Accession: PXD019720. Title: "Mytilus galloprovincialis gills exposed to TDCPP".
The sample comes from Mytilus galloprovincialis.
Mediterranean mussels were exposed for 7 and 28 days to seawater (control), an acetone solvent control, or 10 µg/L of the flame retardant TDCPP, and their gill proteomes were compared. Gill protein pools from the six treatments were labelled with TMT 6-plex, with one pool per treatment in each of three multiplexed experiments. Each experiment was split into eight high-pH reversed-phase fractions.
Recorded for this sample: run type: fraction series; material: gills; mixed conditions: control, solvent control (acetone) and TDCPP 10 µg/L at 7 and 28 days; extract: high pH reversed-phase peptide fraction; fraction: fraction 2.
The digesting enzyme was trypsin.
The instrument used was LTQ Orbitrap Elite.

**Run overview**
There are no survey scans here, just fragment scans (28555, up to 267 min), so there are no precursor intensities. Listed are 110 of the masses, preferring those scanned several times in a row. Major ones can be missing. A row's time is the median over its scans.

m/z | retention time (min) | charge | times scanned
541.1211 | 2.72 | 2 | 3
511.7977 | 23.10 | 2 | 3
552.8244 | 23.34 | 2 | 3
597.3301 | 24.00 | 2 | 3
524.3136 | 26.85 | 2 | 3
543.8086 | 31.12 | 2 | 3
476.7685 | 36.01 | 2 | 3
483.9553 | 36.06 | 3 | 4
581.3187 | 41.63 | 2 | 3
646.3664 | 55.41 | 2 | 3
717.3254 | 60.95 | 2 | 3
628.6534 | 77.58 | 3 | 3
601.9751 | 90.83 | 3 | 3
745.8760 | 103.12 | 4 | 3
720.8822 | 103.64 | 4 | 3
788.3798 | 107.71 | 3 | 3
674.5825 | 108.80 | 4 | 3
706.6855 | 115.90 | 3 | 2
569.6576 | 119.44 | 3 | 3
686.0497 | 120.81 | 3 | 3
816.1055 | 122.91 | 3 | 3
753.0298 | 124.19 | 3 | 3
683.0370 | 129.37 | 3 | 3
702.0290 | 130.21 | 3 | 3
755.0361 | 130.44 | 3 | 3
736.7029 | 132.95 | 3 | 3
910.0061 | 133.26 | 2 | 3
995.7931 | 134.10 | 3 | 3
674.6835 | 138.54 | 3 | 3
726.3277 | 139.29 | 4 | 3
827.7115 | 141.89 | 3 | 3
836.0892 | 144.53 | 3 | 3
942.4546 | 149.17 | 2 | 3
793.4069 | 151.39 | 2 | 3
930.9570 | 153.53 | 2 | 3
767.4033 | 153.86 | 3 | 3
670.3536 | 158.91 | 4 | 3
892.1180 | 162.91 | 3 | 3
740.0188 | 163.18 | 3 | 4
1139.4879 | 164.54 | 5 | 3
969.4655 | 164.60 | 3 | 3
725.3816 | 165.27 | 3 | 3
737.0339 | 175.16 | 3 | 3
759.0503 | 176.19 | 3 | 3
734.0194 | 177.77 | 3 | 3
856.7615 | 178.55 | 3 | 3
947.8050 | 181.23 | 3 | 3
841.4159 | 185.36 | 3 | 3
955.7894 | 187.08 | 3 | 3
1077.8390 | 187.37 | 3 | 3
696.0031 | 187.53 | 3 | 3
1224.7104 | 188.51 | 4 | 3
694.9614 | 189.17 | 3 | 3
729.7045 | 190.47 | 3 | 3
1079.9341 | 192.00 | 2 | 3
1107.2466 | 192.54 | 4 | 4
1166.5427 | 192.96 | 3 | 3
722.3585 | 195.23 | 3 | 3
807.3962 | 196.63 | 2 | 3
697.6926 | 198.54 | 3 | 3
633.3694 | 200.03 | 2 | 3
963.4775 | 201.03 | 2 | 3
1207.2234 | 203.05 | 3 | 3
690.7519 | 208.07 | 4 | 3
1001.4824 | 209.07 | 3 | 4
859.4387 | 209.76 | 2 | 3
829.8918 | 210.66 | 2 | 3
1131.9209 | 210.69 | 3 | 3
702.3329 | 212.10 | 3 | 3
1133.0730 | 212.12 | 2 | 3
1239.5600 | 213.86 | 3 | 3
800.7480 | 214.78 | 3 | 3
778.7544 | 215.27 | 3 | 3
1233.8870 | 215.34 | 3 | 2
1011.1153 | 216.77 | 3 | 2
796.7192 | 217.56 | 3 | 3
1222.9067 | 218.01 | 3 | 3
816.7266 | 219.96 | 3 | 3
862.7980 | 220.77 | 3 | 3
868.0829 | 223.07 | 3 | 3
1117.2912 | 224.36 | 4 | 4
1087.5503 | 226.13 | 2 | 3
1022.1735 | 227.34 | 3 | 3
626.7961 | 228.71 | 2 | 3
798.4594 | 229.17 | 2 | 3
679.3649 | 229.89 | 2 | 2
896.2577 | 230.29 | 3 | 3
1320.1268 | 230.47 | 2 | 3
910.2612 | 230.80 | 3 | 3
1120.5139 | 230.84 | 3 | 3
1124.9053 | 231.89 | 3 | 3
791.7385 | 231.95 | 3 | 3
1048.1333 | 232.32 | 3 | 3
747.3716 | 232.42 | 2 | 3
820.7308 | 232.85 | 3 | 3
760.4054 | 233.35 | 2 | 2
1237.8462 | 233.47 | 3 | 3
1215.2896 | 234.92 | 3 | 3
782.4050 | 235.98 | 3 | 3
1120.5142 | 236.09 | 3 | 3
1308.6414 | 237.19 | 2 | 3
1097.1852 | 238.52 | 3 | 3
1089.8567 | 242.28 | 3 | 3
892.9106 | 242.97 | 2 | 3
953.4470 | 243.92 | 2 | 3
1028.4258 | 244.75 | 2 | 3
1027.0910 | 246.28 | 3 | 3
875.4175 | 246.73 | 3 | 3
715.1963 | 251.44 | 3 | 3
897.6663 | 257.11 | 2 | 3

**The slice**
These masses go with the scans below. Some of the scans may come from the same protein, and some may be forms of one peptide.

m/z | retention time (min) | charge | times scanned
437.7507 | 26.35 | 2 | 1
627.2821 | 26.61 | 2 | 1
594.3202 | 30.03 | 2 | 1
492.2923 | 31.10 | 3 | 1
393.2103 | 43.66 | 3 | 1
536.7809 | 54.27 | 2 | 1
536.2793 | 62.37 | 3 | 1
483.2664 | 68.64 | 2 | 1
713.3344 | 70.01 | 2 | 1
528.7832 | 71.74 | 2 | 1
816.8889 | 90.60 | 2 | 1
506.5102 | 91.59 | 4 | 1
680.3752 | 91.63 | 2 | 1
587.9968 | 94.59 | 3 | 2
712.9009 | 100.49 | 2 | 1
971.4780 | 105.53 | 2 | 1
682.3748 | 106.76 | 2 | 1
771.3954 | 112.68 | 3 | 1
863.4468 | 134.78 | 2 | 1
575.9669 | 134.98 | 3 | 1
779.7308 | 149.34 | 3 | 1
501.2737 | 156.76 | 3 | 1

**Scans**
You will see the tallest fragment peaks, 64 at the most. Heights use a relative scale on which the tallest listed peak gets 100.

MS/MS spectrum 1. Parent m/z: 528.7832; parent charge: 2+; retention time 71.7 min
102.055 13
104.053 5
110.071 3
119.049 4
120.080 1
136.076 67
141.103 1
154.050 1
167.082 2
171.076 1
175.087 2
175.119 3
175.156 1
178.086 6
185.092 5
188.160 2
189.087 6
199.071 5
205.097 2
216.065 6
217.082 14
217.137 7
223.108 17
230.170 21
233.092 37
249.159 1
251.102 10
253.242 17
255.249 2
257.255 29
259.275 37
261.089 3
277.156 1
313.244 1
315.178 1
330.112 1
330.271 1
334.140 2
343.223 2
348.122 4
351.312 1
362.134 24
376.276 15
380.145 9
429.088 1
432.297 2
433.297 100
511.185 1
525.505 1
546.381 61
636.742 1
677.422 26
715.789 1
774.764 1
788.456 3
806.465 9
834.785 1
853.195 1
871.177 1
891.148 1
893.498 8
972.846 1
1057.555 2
Fragment annotation: 433.297 -> y2 | 136.076 -> imm. Y | 546.381 -> y3 | 233.092 -> b2-H2O | 677.422 -> y4 | 362.134 -> b3-H2O | 230.170 -> intact tag | 223.108 -> a2 | 376.276 -> y1 | 217.082 -> internal SE | 102.055 -> imm. E | 251.102 -> b2 | 380.145 -> b3 | 806.465 -> y5 | 893.498 -> y6 | 189.087 -> internal SE-CO | 104.053 -> imm. M | 199.071 -> internal SE-H2O | 348.122 -> internal SEM | 788.456 -> y5-H2O | 261.089 -> internal EM | 330.112 -> internal SEM-H2O | 511.185 -> b4
Call: YSEMIGK(tmt)
Certainty: confident, 99%
From: Histone H1/5 (MGAL_10B020906, A0A8B6HL96)

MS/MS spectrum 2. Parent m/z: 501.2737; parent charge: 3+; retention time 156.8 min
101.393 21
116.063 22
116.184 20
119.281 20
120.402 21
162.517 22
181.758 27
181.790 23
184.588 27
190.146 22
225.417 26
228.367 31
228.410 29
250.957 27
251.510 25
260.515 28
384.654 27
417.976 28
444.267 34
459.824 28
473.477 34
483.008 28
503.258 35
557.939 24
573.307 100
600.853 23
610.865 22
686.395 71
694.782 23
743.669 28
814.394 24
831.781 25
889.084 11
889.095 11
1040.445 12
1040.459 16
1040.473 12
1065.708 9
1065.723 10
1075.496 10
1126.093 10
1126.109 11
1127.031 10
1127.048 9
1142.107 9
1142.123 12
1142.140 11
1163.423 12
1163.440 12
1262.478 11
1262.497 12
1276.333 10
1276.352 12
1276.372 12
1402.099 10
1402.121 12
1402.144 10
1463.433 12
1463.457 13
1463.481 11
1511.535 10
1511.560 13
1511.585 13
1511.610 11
Fragment annotation: 573.307 -> b3 | 686.395 -> b4 | 503.258 -> y5 | 444.267 -> b2
Call: (tmt)-VDELLAEADAAR
Certainty: probable, 90%
From: Laminin, gamma 1 (MGAL_10B079776, A0A8B6GPC6)

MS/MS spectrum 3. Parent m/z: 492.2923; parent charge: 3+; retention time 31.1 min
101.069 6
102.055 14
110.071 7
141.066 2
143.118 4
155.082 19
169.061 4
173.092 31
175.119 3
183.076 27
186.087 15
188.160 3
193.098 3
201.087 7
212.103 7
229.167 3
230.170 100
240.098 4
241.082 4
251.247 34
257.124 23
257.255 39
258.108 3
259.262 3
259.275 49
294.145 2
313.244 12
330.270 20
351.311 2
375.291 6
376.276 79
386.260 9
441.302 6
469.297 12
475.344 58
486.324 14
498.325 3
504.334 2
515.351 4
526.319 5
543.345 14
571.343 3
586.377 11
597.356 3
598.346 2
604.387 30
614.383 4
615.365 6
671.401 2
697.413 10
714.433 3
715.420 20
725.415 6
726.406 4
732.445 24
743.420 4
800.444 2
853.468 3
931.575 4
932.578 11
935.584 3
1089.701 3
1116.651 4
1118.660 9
Fragment annotation: 230.170 -> intact tag | 376.276 -> y1 | 475.344 -> y2 | 173.092 -> a2 | 604.387 -> y3 | 183.076 -> b2-H2O | 732.445 -> y4 | 257.124 -> internal AGQ | 715.420 -> y4-NH3 | 102.055 -> a1 | 543.345 -> internal GQK(tmt) | 586.377 -> y3-H2O | 201.087 -> b2 | 725.415 -> b5-H2O | 101.069 -> imm. Q | 615.365 -> internal K(tmt)QE | 240.098 -> b3-H2O | 614.383 -> internal QK(tmt)Q | 743.420 -> b5 | 726.406 -> b5-NH3 | 597.356 -> internal K(tmt)QE-H2O | 258.108 -> b3 | 714.433 -> y4-H2O | 1089.701 -> y5 | 853.468 -> b6-H2O | 671.401 -> internal GQK(tmt)Q
Call: EAGQK(tmt)QEVK(tmt)
Certainty: confident, 99%
From: Small ribosomal subunit protein uS5 (MGAL_10B072750, A0A8B6HN22)

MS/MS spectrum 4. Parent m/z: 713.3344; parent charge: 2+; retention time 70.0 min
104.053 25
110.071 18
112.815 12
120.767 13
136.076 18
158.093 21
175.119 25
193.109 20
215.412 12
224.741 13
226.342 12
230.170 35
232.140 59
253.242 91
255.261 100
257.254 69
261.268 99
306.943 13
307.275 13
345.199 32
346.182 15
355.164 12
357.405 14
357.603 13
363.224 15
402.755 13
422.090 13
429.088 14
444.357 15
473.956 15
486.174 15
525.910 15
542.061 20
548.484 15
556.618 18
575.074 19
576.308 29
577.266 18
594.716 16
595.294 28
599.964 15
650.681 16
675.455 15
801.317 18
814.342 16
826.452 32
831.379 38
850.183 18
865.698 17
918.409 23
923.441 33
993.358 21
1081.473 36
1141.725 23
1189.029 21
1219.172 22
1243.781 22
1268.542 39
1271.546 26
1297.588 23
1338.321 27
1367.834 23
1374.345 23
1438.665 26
Fragment annotation: 232.140 -> y2 | 831.379 -> y8 | 1081.473 -> y10 | 230.170 -> intact tag | 345.199 -> b1 | 595.294 -> b3 | 175.119 -> y1 | 918.409 -> y9 | 158.093 -> y1-NH3 | 136.076 -> imm. Y
Call: (tmt)-DYSPVC(cam)GADGR
Certainty: confident, 99%
From: Agrin (MGAL_10B025405, A0A8B6BVN2)

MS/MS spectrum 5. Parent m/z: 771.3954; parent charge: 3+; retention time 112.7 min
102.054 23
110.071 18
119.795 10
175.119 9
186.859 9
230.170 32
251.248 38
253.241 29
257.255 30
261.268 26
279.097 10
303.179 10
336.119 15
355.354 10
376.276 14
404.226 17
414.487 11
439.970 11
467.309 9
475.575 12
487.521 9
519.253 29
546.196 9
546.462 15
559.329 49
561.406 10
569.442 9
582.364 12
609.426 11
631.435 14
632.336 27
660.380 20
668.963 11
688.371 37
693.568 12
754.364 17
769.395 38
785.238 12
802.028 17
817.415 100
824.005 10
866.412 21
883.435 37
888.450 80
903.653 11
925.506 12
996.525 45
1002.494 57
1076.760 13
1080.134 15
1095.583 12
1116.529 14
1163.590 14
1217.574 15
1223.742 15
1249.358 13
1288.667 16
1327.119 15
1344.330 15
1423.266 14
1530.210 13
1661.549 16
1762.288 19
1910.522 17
Fragment annotation: 817.415 -> b5 | 888.450 -> b6 | 1002.494 -> b7 | 559.329 -> b3 | 996.525 -> y8 | 769.395 -> y6 | 688.371 -> b4 | 883.435 -> y7 | 230.170 -> intact tag | 519.253 -> y4 | 632.336 -> y5 | 102.054 -> imm. E | 866.412 -> y7-NH3 | 660.380 -> a4 | 110.071 -> imm. H | 404.226 -> y3 | 1217.574 -> b9 | 1116.529 -> b8 | 1095.583 -> y9 | 303.179 -> y2 | 175.119 -> y1
Call: (tmt)-TLDEEANNTVLNHIDTQR
Certainty: confident, 99%
From: VWFA domain-containing protein (MGAL_10B020581, A0A8B6E074)

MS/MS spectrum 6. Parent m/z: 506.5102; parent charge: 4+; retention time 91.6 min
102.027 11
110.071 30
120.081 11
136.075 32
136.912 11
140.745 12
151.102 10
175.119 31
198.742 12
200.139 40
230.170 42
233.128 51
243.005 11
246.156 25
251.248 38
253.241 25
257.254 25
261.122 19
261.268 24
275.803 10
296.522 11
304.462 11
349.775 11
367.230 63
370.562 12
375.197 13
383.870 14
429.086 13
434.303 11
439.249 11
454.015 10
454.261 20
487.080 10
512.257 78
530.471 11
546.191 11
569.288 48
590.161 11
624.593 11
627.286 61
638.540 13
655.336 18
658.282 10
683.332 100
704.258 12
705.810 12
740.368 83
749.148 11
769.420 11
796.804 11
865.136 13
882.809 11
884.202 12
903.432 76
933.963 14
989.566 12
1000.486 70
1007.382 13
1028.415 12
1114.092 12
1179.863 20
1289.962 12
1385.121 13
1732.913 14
Fragment annotation: 683.332 -> b4 | 740.368 -> y6 | 512.257 -> y4 | 903.432 -> y7 | 1000.486 -> y8 | 367.230 -> b1 | 627.286 -> y5 | 233.128 -> internal PY-CO | 569.288 -> b3 | 230.170 -> intact tag | 136.075 -> imm. Y | 175.119 -> y1 | 110.071 -> imm. H | 246.156 -> y2 | 454.261 -> b2 | 261.122 -> internal PY | 655.336 -> a4 | 375.197 -> y3
Call: (tmt)-HSDNINLPYLDHEAR
Certainty: confident, 99%
From: Ciliary microtubule inner protein 2C (MGAL_10B076447, A0A8B6CXZ8)

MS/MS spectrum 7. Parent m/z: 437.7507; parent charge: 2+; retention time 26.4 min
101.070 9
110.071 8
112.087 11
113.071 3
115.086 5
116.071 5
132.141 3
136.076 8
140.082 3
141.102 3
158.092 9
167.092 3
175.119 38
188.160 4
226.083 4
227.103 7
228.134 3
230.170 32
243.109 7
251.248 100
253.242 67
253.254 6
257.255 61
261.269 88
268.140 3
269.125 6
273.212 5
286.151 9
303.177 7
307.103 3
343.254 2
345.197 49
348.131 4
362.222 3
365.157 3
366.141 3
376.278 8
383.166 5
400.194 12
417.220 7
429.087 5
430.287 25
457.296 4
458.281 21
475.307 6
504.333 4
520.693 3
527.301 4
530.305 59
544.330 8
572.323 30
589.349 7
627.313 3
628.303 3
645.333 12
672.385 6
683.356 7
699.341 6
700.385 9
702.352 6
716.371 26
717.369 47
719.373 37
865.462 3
Fragment annotation: -
Call: unidentified

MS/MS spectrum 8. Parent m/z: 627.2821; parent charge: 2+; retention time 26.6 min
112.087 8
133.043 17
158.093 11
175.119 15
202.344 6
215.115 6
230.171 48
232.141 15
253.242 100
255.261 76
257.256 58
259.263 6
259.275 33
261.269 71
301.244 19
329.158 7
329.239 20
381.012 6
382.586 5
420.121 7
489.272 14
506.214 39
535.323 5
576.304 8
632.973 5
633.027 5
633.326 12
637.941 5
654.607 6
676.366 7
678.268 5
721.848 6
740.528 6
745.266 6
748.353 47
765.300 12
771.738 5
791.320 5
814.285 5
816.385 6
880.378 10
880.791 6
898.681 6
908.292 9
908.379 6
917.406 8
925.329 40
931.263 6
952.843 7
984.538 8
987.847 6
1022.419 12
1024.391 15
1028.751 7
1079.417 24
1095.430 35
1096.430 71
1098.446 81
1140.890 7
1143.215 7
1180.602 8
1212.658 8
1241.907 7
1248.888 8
Fragment annotation: 230.171 -> intact tag | 748.353 -> b5 | 925.329 -> y8 | 506.214 -> y4 | 329.239 -> b1 | 301.244 -> a1 | 133.043 -> imm. C(cam) | 175.119 -> y1 | 232.141 -> y2 | 489.272 -> b2 | 1022.419 -> b7 | 765.300 -> y7 | 633.326 -> b4 | 158.093 -> y1-NH3 | 908.292 -> y8-NH3 | 576.304 -> b3 | 112.087 -> imm. R-NH3 | 329.158 -> y3-NH3 | 420.121 -> internal C(cam)SGN(deam) | 908.379 -> b6 | 215.115 -> y2-NH3 | 678.268 -> y6
Call: (tmt)-VC(cam)SGN(deam)C(cam)NGR
Certainty: confident, 99%
From: Uncharacterized protein (AM593_04984, A0A3R5Q1G5)

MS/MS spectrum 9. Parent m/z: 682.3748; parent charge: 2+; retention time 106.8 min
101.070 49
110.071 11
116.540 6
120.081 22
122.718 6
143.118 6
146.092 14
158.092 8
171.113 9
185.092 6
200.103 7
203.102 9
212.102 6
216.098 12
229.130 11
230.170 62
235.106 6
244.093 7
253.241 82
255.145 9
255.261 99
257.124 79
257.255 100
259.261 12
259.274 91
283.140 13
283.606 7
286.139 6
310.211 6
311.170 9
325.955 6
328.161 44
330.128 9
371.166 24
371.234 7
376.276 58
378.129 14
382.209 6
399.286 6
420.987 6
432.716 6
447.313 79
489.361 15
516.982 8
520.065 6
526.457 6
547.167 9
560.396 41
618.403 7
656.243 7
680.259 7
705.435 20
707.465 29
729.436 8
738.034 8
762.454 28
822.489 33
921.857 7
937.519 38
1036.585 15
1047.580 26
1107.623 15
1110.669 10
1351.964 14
Fragment annotation: 447.313 -> y2 | 257.124 -> b3 | 230.170 -> intact tag | 376.276 -> y1 | 101.070 -> a2 | 328.161 -> b4 | 560.396 -> y3 | 937.519 -> y6 | 822.489 -> y5 | 707.465 -> y4 | 120.081 -> imm. F | 1107.623 -> y8 | 1036.585 -> y7 | 378.129 -> internal DDF | 229.130 -> a3 | 330.128 -> internal VDD | 286.139 -> internal AVD
Call: AGQAVDDFIAK(tmt)
Certainty: confident, 99%
From: 6-phosphogluconate dehydrogenase, decarboxylating (MGAL_10B021916, A0A8B6H4C2)

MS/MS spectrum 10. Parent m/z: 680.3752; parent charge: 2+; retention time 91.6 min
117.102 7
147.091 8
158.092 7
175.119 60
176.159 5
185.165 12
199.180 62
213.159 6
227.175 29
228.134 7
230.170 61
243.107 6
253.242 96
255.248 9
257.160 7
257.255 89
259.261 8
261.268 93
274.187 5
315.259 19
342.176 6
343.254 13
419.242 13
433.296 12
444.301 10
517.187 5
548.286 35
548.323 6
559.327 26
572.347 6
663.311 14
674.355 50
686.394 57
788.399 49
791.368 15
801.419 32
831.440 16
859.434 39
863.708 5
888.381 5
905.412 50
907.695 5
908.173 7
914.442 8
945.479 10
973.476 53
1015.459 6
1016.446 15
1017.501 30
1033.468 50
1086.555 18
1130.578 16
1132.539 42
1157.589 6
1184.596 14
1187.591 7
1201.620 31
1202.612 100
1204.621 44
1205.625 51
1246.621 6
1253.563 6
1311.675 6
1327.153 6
Fragment annotation: 230.170 -> intact tag | 175.119 -> y1 | 686.394 -> y6 | 973.476 -> b7 | 674.355 -> b4 | 788.399 -> b5 | 859.434 -> b6 | 801.419 -> y7 | 1017.501 -> y9 | 559.327 -> b3 | 315.259 -> a1 | 1086.555 -> b8 | 831.440 -> a6 | 343.254 -> b1 | 444.301 -> b2 | 945.479 -> a7 | 158.092 -> y1-NH3 | 257.160 -> y2-NH3 | 572.347 -> y5 | 274.187 -> y2
Call: (tmt)-LTDDNANLVR
Certainty: confident, 99%
From: Uncharacterized protein (MGAL_10B076897, A0A8B6DI09)

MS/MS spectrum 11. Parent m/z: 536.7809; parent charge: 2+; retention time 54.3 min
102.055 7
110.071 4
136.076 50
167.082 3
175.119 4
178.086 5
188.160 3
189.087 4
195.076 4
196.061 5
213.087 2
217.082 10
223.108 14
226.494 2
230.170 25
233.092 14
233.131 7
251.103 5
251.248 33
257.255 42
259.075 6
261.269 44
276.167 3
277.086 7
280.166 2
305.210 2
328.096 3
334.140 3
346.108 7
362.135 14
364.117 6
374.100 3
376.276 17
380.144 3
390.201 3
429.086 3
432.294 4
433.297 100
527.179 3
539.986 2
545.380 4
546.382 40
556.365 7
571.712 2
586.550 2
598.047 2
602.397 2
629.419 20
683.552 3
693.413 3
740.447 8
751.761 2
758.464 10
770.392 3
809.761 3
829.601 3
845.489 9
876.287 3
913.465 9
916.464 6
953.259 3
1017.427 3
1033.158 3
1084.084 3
Relative to scan 1, the neutral mass is about 16.00 Da heavier. Shared peaks include scan 1's b2, b3, y1, y2 and y3. Moved by the same mass: that scan's b4 to 527.179, y4 to 693.413.
Fragment annotation: 433.297 -> y2 | 136.076 -> imm. Y | 546.382 -> y3 | 230.170 -> intact tag | 629.419 -> y4-CH4SO | 376.276 -> y1 | 233.092 -> b2-H2O | 362.135 -> b3-H2O | 223.108 -> a2 | 758.464 -> y5-CH4SO | 217.082 -> internal SE | 845.489 -> y6-CH4SO | 277.086 -> internal EM(ox) | 102.055 -> imm. E | 346.108 -> internal SEM(ox)-H2O | 259.075 -> internal EM(ox)-H2O | 364.117 -> internal SEM(ox) | 251.103 -> b2 | 189.087 -> internal SE-CO | 380.144 -> b3 | 527.179 -> b4 | 693.413 -> y4
Call: YSEM(ox)IGK(tmt)
Certainty: confident, 99%
From: Histone H1/5 (MGAL_10B020906, A0A8B6HL96)

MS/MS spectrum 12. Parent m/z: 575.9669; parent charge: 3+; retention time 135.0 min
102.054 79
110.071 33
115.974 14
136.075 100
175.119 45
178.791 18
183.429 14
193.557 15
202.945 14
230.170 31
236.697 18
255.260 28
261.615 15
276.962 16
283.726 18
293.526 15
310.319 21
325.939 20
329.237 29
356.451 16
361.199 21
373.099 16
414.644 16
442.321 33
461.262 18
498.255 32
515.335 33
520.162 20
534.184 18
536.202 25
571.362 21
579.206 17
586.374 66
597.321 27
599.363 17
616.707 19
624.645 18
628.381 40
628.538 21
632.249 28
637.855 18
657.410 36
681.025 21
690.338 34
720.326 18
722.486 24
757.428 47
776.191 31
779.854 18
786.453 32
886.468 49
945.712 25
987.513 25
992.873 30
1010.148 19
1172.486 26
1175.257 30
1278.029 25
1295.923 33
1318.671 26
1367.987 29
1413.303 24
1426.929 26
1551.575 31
Fragment annotation: 136.075 -> imm. Y | 102.054 -> imm. E | 586.374 -> b4 | 175.119 -> y1 | 657.410 -> b5 | 690.338 -> y6 | 515.335 -> b3 | 786.453 -> b6 | 230.170 -> intact tag
Call: (tmt)-ALTAAESYIDTEGR
Certainty: probable, 90%
From: Laminin, gamma 1 (MGAL_10B079776, A0A8B6GPC6)

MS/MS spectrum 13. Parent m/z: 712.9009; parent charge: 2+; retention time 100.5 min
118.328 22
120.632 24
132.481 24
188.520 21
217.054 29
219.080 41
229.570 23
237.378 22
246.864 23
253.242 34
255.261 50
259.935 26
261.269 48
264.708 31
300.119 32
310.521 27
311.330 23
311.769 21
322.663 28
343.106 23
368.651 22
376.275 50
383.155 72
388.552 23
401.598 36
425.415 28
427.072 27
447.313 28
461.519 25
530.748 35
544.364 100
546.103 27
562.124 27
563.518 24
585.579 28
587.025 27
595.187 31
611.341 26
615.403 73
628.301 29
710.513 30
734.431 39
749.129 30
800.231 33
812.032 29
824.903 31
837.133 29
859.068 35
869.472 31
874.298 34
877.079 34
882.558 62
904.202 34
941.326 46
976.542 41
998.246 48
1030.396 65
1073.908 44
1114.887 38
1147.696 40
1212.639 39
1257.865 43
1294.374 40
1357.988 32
Fragment annotation: 544.364 -> y3 | 615.403 -> y4 | 383.155 -> b4-H2O | 882.558 -> y7 | 376.275 -> y1 | 300.119 -> b3 | 447.313 -> y2
Call: (ac)-ADATAAPAVAPAK(tmt)
Certainty: confident, 99%
From: Histone H1/5 (MGAL_10B020906, A0A8B6HL96)

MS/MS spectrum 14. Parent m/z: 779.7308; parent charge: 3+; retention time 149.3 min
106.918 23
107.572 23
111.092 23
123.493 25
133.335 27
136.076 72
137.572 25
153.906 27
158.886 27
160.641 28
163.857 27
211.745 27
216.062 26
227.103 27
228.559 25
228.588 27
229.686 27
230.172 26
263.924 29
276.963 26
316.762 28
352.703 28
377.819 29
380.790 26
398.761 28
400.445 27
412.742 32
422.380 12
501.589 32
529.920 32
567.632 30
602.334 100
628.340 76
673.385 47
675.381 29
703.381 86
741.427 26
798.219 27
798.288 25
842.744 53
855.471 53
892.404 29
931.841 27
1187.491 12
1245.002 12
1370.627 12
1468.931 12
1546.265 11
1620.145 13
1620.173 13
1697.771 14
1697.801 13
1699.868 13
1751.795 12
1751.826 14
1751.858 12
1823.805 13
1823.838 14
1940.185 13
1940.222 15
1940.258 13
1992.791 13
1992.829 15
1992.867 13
Fragment annotation: 602.334 -> b4 | 703.381 -> b5 | 628.340 -> y5 | 136.076 -> imm. Y | 855.471 -> y7 | 230.172 -> intact tag | 741.427 -> y6
Call: (tmt)-GSIDTYSVDSDINIPEVQR
Certainty: probable, 85%
Competing matches: something else, unlikely, 15%
From: Arachidonate 5-lipoxygenase (MGAL_10B062342, A0A8B6CA31)

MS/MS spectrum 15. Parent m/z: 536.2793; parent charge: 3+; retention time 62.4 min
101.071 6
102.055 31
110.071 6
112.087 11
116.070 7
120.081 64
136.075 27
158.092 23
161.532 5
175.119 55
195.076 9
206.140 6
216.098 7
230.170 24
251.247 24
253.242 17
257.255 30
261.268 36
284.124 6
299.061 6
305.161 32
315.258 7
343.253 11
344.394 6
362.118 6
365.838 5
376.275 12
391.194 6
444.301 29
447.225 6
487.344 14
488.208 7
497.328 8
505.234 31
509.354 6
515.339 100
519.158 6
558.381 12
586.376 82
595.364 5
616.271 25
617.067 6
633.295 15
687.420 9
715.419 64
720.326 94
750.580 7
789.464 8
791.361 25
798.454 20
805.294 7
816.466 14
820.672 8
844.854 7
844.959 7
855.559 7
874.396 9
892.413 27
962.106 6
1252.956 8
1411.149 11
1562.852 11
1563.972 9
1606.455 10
Fragment annotation: 515.339 -> b3 | 720.326 -> y6 | 586.376 -> b4 | 715.419 -> b5 | 175.119 -> y1 | 505.234 -> y4 | 102.055 -> imm. E | 444.301 -> b2 | 892.413 -> y8 | 616.271 -> y5-NH3 | 791.361 -> y7 | 230.170 -> intact tag | 158.092 -> y1-NH3 | 798.454 -> b6-H2O | 633.295 -> y5 | 487.344 -> a3 | 816.466 -> b6 | 558.381 -> a4 | 112.087 -> imm. R-NH3 | 343.253 -> b1 | 687.420 -> a5 | 874.396 -> y8-H2O | 497.328 -> b3-H2O | 216.098 -> internal SQ | 488.208 -> y4-NH3 | 315.258 -> a1 | 101.071 -> imm. Q | 391.194 -> y3
Call: (tmt)-LTAAETASQNSER
Certainty: confident, 99%
From: Laminin, gamma 1 (MGAL_10B079776, A0A8B6GPC6)

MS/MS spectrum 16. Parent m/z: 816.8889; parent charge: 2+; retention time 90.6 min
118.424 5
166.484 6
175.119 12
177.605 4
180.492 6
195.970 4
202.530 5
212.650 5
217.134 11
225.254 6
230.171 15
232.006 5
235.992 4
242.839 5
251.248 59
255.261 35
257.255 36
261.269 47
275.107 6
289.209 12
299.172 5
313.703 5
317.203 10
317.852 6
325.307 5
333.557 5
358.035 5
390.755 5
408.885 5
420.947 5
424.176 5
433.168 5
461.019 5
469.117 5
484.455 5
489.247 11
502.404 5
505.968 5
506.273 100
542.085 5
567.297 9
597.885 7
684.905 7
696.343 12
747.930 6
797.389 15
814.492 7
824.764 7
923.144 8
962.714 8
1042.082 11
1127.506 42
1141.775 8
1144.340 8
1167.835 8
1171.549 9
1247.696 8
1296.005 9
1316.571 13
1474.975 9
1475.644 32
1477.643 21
Fragment annotation: 506.273 -> y4 | 1127.506 -> b8 | 797.389 -> b5 | 230.171 -> intact tag | 1316.571 -> y11 | 175.119 -> y1 | 289.209 -> a1 | 696.343 -> b4 | 489.247 -> y4-NH3 | 317.203 -> b1 | 567.297 -> b3
Call: (tmt)-SYSETQSDPFSR
Certainty: likely, 80%
Competing matches: something else, unlikely, 20%
From: GH29D-like beta-sandwich domain-containing protein (MGAL_10B052895, A0A8B6BV77), if the peptide is right

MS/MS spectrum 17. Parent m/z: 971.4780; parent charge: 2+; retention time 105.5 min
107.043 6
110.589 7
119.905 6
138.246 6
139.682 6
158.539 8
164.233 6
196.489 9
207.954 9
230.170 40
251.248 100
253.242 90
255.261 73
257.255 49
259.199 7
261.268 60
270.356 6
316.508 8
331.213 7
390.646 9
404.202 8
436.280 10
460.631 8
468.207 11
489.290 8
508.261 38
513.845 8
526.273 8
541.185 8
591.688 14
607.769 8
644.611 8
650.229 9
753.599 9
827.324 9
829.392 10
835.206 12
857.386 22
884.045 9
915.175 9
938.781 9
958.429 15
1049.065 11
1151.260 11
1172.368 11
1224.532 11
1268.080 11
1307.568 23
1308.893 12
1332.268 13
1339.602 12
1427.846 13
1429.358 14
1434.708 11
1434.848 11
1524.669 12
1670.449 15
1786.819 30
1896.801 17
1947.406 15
Fragment annotation: 230.170 -> intact tag | 508.261 -> b2 | 1307.568 -> b9 | 857.386 -> b5 | 958.429 -> b6 | 1434.708 -> y11 | 829.392 -> a5
Call: (tmt)-YDYGETYGEATSK(tmt)
Certainty: probable, 90%
From: Ciliary microtubule inner protein 2C (MGAL_10B076447, A0A8B6CXZ8)

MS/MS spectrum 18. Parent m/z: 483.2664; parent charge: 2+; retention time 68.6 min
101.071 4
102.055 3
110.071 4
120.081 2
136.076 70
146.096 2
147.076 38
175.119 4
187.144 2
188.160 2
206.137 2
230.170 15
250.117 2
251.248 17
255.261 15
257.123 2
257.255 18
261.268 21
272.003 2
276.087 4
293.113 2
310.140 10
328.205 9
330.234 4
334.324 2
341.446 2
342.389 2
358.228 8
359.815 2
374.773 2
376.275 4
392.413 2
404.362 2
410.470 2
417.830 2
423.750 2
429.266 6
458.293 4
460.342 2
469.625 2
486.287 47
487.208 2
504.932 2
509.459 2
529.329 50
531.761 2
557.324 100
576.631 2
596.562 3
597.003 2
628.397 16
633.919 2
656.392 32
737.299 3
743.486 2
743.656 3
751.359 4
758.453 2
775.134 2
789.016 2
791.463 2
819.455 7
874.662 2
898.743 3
Fragment annotation: 557.324 -> b5 | 136.076 -> imm. Y | 529.329 -> a5 | 486.287 -> b4 | 147.076 -> y1 | 656.392 -> b6 | 628.397 -> a6 | 230.170 -> intact tag | 310.140 -> y2 | 358.228 -> b2 | 819.455 -> b7 | 429.266 -> b3 | 330.234 -> a2 | 458.293 -> a4 | 101.071 -> imm. Q | 791.463 -> a7 | 293.113 -> y2-NH3
Call: (tmt)-GAAGAVYQ
Certainty: confident, 98%
From: Collagen, type IV, alpha (MGAL_10B056450, A0A8B6EZ83)

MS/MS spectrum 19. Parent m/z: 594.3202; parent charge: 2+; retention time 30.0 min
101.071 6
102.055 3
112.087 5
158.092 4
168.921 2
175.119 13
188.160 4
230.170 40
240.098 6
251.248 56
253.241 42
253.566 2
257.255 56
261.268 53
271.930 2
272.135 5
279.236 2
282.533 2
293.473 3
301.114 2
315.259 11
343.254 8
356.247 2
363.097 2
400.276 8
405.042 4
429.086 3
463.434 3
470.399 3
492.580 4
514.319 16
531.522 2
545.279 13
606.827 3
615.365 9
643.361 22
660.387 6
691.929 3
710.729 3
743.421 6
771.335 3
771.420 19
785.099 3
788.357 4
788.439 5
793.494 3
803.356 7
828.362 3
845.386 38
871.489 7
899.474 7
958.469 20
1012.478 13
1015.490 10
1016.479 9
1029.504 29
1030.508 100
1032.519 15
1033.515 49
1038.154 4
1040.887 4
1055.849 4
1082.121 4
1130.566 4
Fragment annotation: 230.170 -> intact tag | 845.386 -> y7 | 643.361 -> b4 | 771.420 -> b5 | 514.319 -> b3 | 545.279 -> y4 | 175.119 -> y1 | 315.259 -> a1 | 615.365 -> a4 | 343.254 -> b1 | 400.276 -> b2 | 899.474 -> b6 | 101.071 -> imm. Q | 743.421 -> a5 | 112.087 -> imm. R-NH3 | 272.135 -> y2-NH3 | 158.092 -> y1-NH3 | 788.357 -> y6 | 102.055 -> imm. E | 771.335 -> y6-NH3 | 828.362 -> y7-NH3 | 301.114 -> internal GNE
Call: (tmt)-IGNEQQNR
Certainty: confident, 99%
From: Laminin, gamma 1 (MGAL_10B079776, A0A8B6GPC6)

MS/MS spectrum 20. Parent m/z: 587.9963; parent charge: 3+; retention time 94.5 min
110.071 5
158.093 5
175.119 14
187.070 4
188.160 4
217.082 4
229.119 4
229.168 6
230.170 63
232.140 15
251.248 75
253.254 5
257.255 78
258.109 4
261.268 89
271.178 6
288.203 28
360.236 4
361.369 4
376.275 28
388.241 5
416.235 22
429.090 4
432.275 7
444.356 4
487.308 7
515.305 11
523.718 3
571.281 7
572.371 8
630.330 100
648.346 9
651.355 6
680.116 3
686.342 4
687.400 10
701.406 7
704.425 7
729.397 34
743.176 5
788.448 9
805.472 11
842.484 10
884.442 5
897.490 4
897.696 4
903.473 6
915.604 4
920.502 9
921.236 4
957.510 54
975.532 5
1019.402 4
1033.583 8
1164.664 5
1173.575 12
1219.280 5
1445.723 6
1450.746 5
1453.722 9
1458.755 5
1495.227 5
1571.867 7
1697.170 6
Fragment annotation: 630.330 -> b4 | 230.170 -> intact tag | 957.510 -> b7 | 729.397 -> b5 | 376.275 -> y1 | 416.235 -> b2 | 1173.575 -> b9 | 805.472 -> y5 | 515.305 -> b3 | 842.484 -> b6 | 687.400 -> y4-NH3 | 788.448 -> y5-NH3 | 920.502 -> y6 | 572.371 -> y3-NH3 | 1033.583 -> y7 | 704.425 -> y4 | 487.308 -> a3 | 701.406 -> a5 | 903.473 -> y6-NH3 | 1458.755 -> y11-NH3 | 388.241 -> a2
Call: (tmt)-GEVDVLDTN(deam)GRK(tmt)
Certainty: probable, 90%
From: Metalloendopeptidase (MGAL_10B067281, A0A8B6BG18)

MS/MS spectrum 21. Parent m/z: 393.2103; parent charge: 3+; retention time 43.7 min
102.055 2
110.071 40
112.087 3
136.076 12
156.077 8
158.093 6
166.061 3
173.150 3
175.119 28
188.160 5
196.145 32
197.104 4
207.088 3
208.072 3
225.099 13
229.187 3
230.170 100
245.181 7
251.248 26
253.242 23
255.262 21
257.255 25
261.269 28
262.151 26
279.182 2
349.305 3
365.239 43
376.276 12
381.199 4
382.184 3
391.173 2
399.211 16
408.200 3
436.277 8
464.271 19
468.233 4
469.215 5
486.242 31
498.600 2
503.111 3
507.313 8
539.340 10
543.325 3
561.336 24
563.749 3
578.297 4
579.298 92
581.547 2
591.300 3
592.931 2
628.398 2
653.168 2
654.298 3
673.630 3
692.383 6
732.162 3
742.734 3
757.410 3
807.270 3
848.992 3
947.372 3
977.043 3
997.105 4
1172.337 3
Fragment annotation: 230.170 -> intact tag | 579.298 -> b3 | 365.239 -> a1 | 110.071 -> imm. H | 486.242 -> y4 | 175.119 -> y1 | 262.151 -> y2 | 464.271 -> b2 | 399.211 -> y3 | 225.099 -> internal SH | 136.076 -> imm. Y | 436.277 -> a2 | 692.383 -> b4 | 158.093 -> y1-NH3 | 469.215 -> y4-NH3 | 197.104 -> internal SH-CO | 468.233 -> y4-H2O | 381.199 -> y3-H2O | 112.087 -> imm. R-NH3 | 382.184 -> y3-NH3 | 207.088 -> internal SH-H2O
Call: (tmt)-YADLSHSR
Certainty: confident, 99%
From: arginine--tRNA ligase (MGAL_10B017580, A0A8B6GWB0)

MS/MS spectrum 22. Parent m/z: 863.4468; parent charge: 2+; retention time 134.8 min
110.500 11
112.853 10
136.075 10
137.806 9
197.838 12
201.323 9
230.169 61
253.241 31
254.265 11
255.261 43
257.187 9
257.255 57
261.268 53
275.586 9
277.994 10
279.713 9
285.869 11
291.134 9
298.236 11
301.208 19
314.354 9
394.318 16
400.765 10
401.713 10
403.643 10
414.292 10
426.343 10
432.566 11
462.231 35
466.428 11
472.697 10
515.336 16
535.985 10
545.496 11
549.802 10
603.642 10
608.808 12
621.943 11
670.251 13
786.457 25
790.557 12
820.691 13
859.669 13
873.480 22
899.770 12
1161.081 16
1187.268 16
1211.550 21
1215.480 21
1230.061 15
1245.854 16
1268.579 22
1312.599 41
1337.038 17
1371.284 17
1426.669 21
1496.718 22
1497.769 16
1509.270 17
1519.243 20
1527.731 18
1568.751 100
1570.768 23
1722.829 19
Fragment annotation: 230.169 -> intact tag | 1312.599 -> y12 | 462.231 -> y4 | 786.457 -> b6 | 873.480 -> b7 | 1211.550 -> y11 | 301.208 -> b1 | 515.336 -> b3 | 414.292 -> b2 | 136.075 -> imm. Y
Call: (tmt)-ALTAAESYIDTEGR
Certainty: probable, 90%
From: Laminin, gamma 1 (MGAL_10B079776, A0A8B6GPC6)

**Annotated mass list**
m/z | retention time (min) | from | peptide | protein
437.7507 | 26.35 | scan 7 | unknown | -
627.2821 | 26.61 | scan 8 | (tmt)-VC(cam)SGN(deam)C(cam)NGR | Uncharacterized protein (A0A3R5Q1G5)
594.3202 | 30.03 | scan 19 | (tmt)-IGNEQQNR | Laminin, gamma 1 (A0A8B6GPC6)
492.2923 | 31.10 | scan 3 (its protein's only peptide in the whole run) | EAGQK(tmt)QEVK(tmt) | Small ribosomal subunit protein uS5 (A0A8B6HN22) (rests on one peptide)
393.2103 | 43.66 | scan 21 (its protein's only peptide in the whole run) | (tmt)-YADLSHSR | arginine--tRNA ligase (A0A8B6GWB0) (rests on one peptide)
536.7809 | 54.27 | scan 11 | YSEM(ox)IGK(tmt) | Histone H1/5 (A0A8B6HL96)
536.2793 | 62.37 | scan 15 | (tmt)-LTAAETASQNSER | Laminin, gamma 1 (A0A8B6GPC6)
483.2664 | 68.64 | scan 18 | (tmt)-GAAGAVYQ | Collagen, type IV, alpha (A0A8B6EZ83)
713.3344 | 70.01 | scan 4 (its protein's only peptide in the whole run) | (tmt)-DYSPVC(cam)GADGR | Agrin (A0A8B6BVN2) (rests on one peptide)
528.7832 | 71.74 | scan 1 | YSEMIGK(tmt) | Histone H1/5 (A0A8B6HL96)
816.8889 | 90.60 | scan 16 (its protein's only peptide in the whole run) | (tmt)-SYSETQSDPFSR (uncertain) | GH29D-like beta-sandwich domain-containing protein (A0A8B6BV77), if the peptide is right (rests on one peptide)
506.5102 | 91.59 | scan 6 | (tmt)-HSDNINLPYLDHEAR | Ciliary microtubule inner protein 2C (A0A8B6CXZ8)
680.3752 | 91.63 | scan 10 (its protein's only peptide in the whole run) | (tmt)-LTDDNANLVR | Uncharacterized protein (A0A8B6DI09) (rests on one peptide)
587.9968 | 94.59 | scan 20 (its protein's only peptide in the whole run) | (tmt)-GEVDVLDTN(deam)GRK(tmt) | Metalloendopeptidase (A0A8B6BG18) (rests on one peptide)
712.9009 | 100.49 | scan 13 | (ac)-ADATAAPAVAPAK(tmt) | Histone H1/5 (A0A8B6HL96)
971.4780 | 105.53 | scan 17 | (tmt)-YDYGETYGEATSK(tmt) | Ciliary microtubule inner protein 2C (A0A8B6CXZ8)
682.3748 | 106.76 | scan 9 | AGQAVDDFIAK(tmt) | 6-phosphogluconate dehydrogenase, decarboxylating (A0A8B6H4C2)
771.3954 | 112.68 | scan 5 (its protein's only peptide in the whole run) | (tmt)-TLDEEANNTVLNHIDTQR | VWFA domain-containing protein (A0A8B6E074) (rests on one peptide)
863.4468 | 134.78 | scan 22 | (tmt)-ALTAAESYIDTEGR | Laminin, gamma 1 (A0A8B6GPC6)
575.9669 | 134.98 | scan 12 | (tmt)-ALTAAESYIDTEGR | Laminin, gamma 1 (A0A8B6GPC6)
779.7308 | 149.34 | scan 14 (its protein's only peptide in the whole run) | (tmt)-GSIDTYSVDSDINIPEVQR | Arachidonate 5-lipoxygenase (A0A8B6CA31) (rests on one peptide)
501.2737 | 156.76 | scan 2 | (tmt)-VDELLAEADAAR | Laminin, gamma 1 (A0A8B6GPC6)

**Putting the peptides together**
- Scans 1, 11 and 13: 2 peptides of Histone H1/5 (MGAL_10B020906, A0A8B6HL96). These scans cover residues 2-14 and 33-39 of its 192 residues.
- Scans 2, 12, 15, 19 and 22: 4 peptides of Laminin, gamma 1 (MGAL_10B079776, A0A8B6GPC6). These scans cover residues 1145-1157, 1172-1185 and 1358-1377 of its 1643 residues.
- Scans 6 and 17: 2 peptides of Ciliary microtubule inner protein 2C (MGAL_10B076447, A0A8B6CXZ8). These scans cover residues 34-46 and 160-174 of its 201 residues.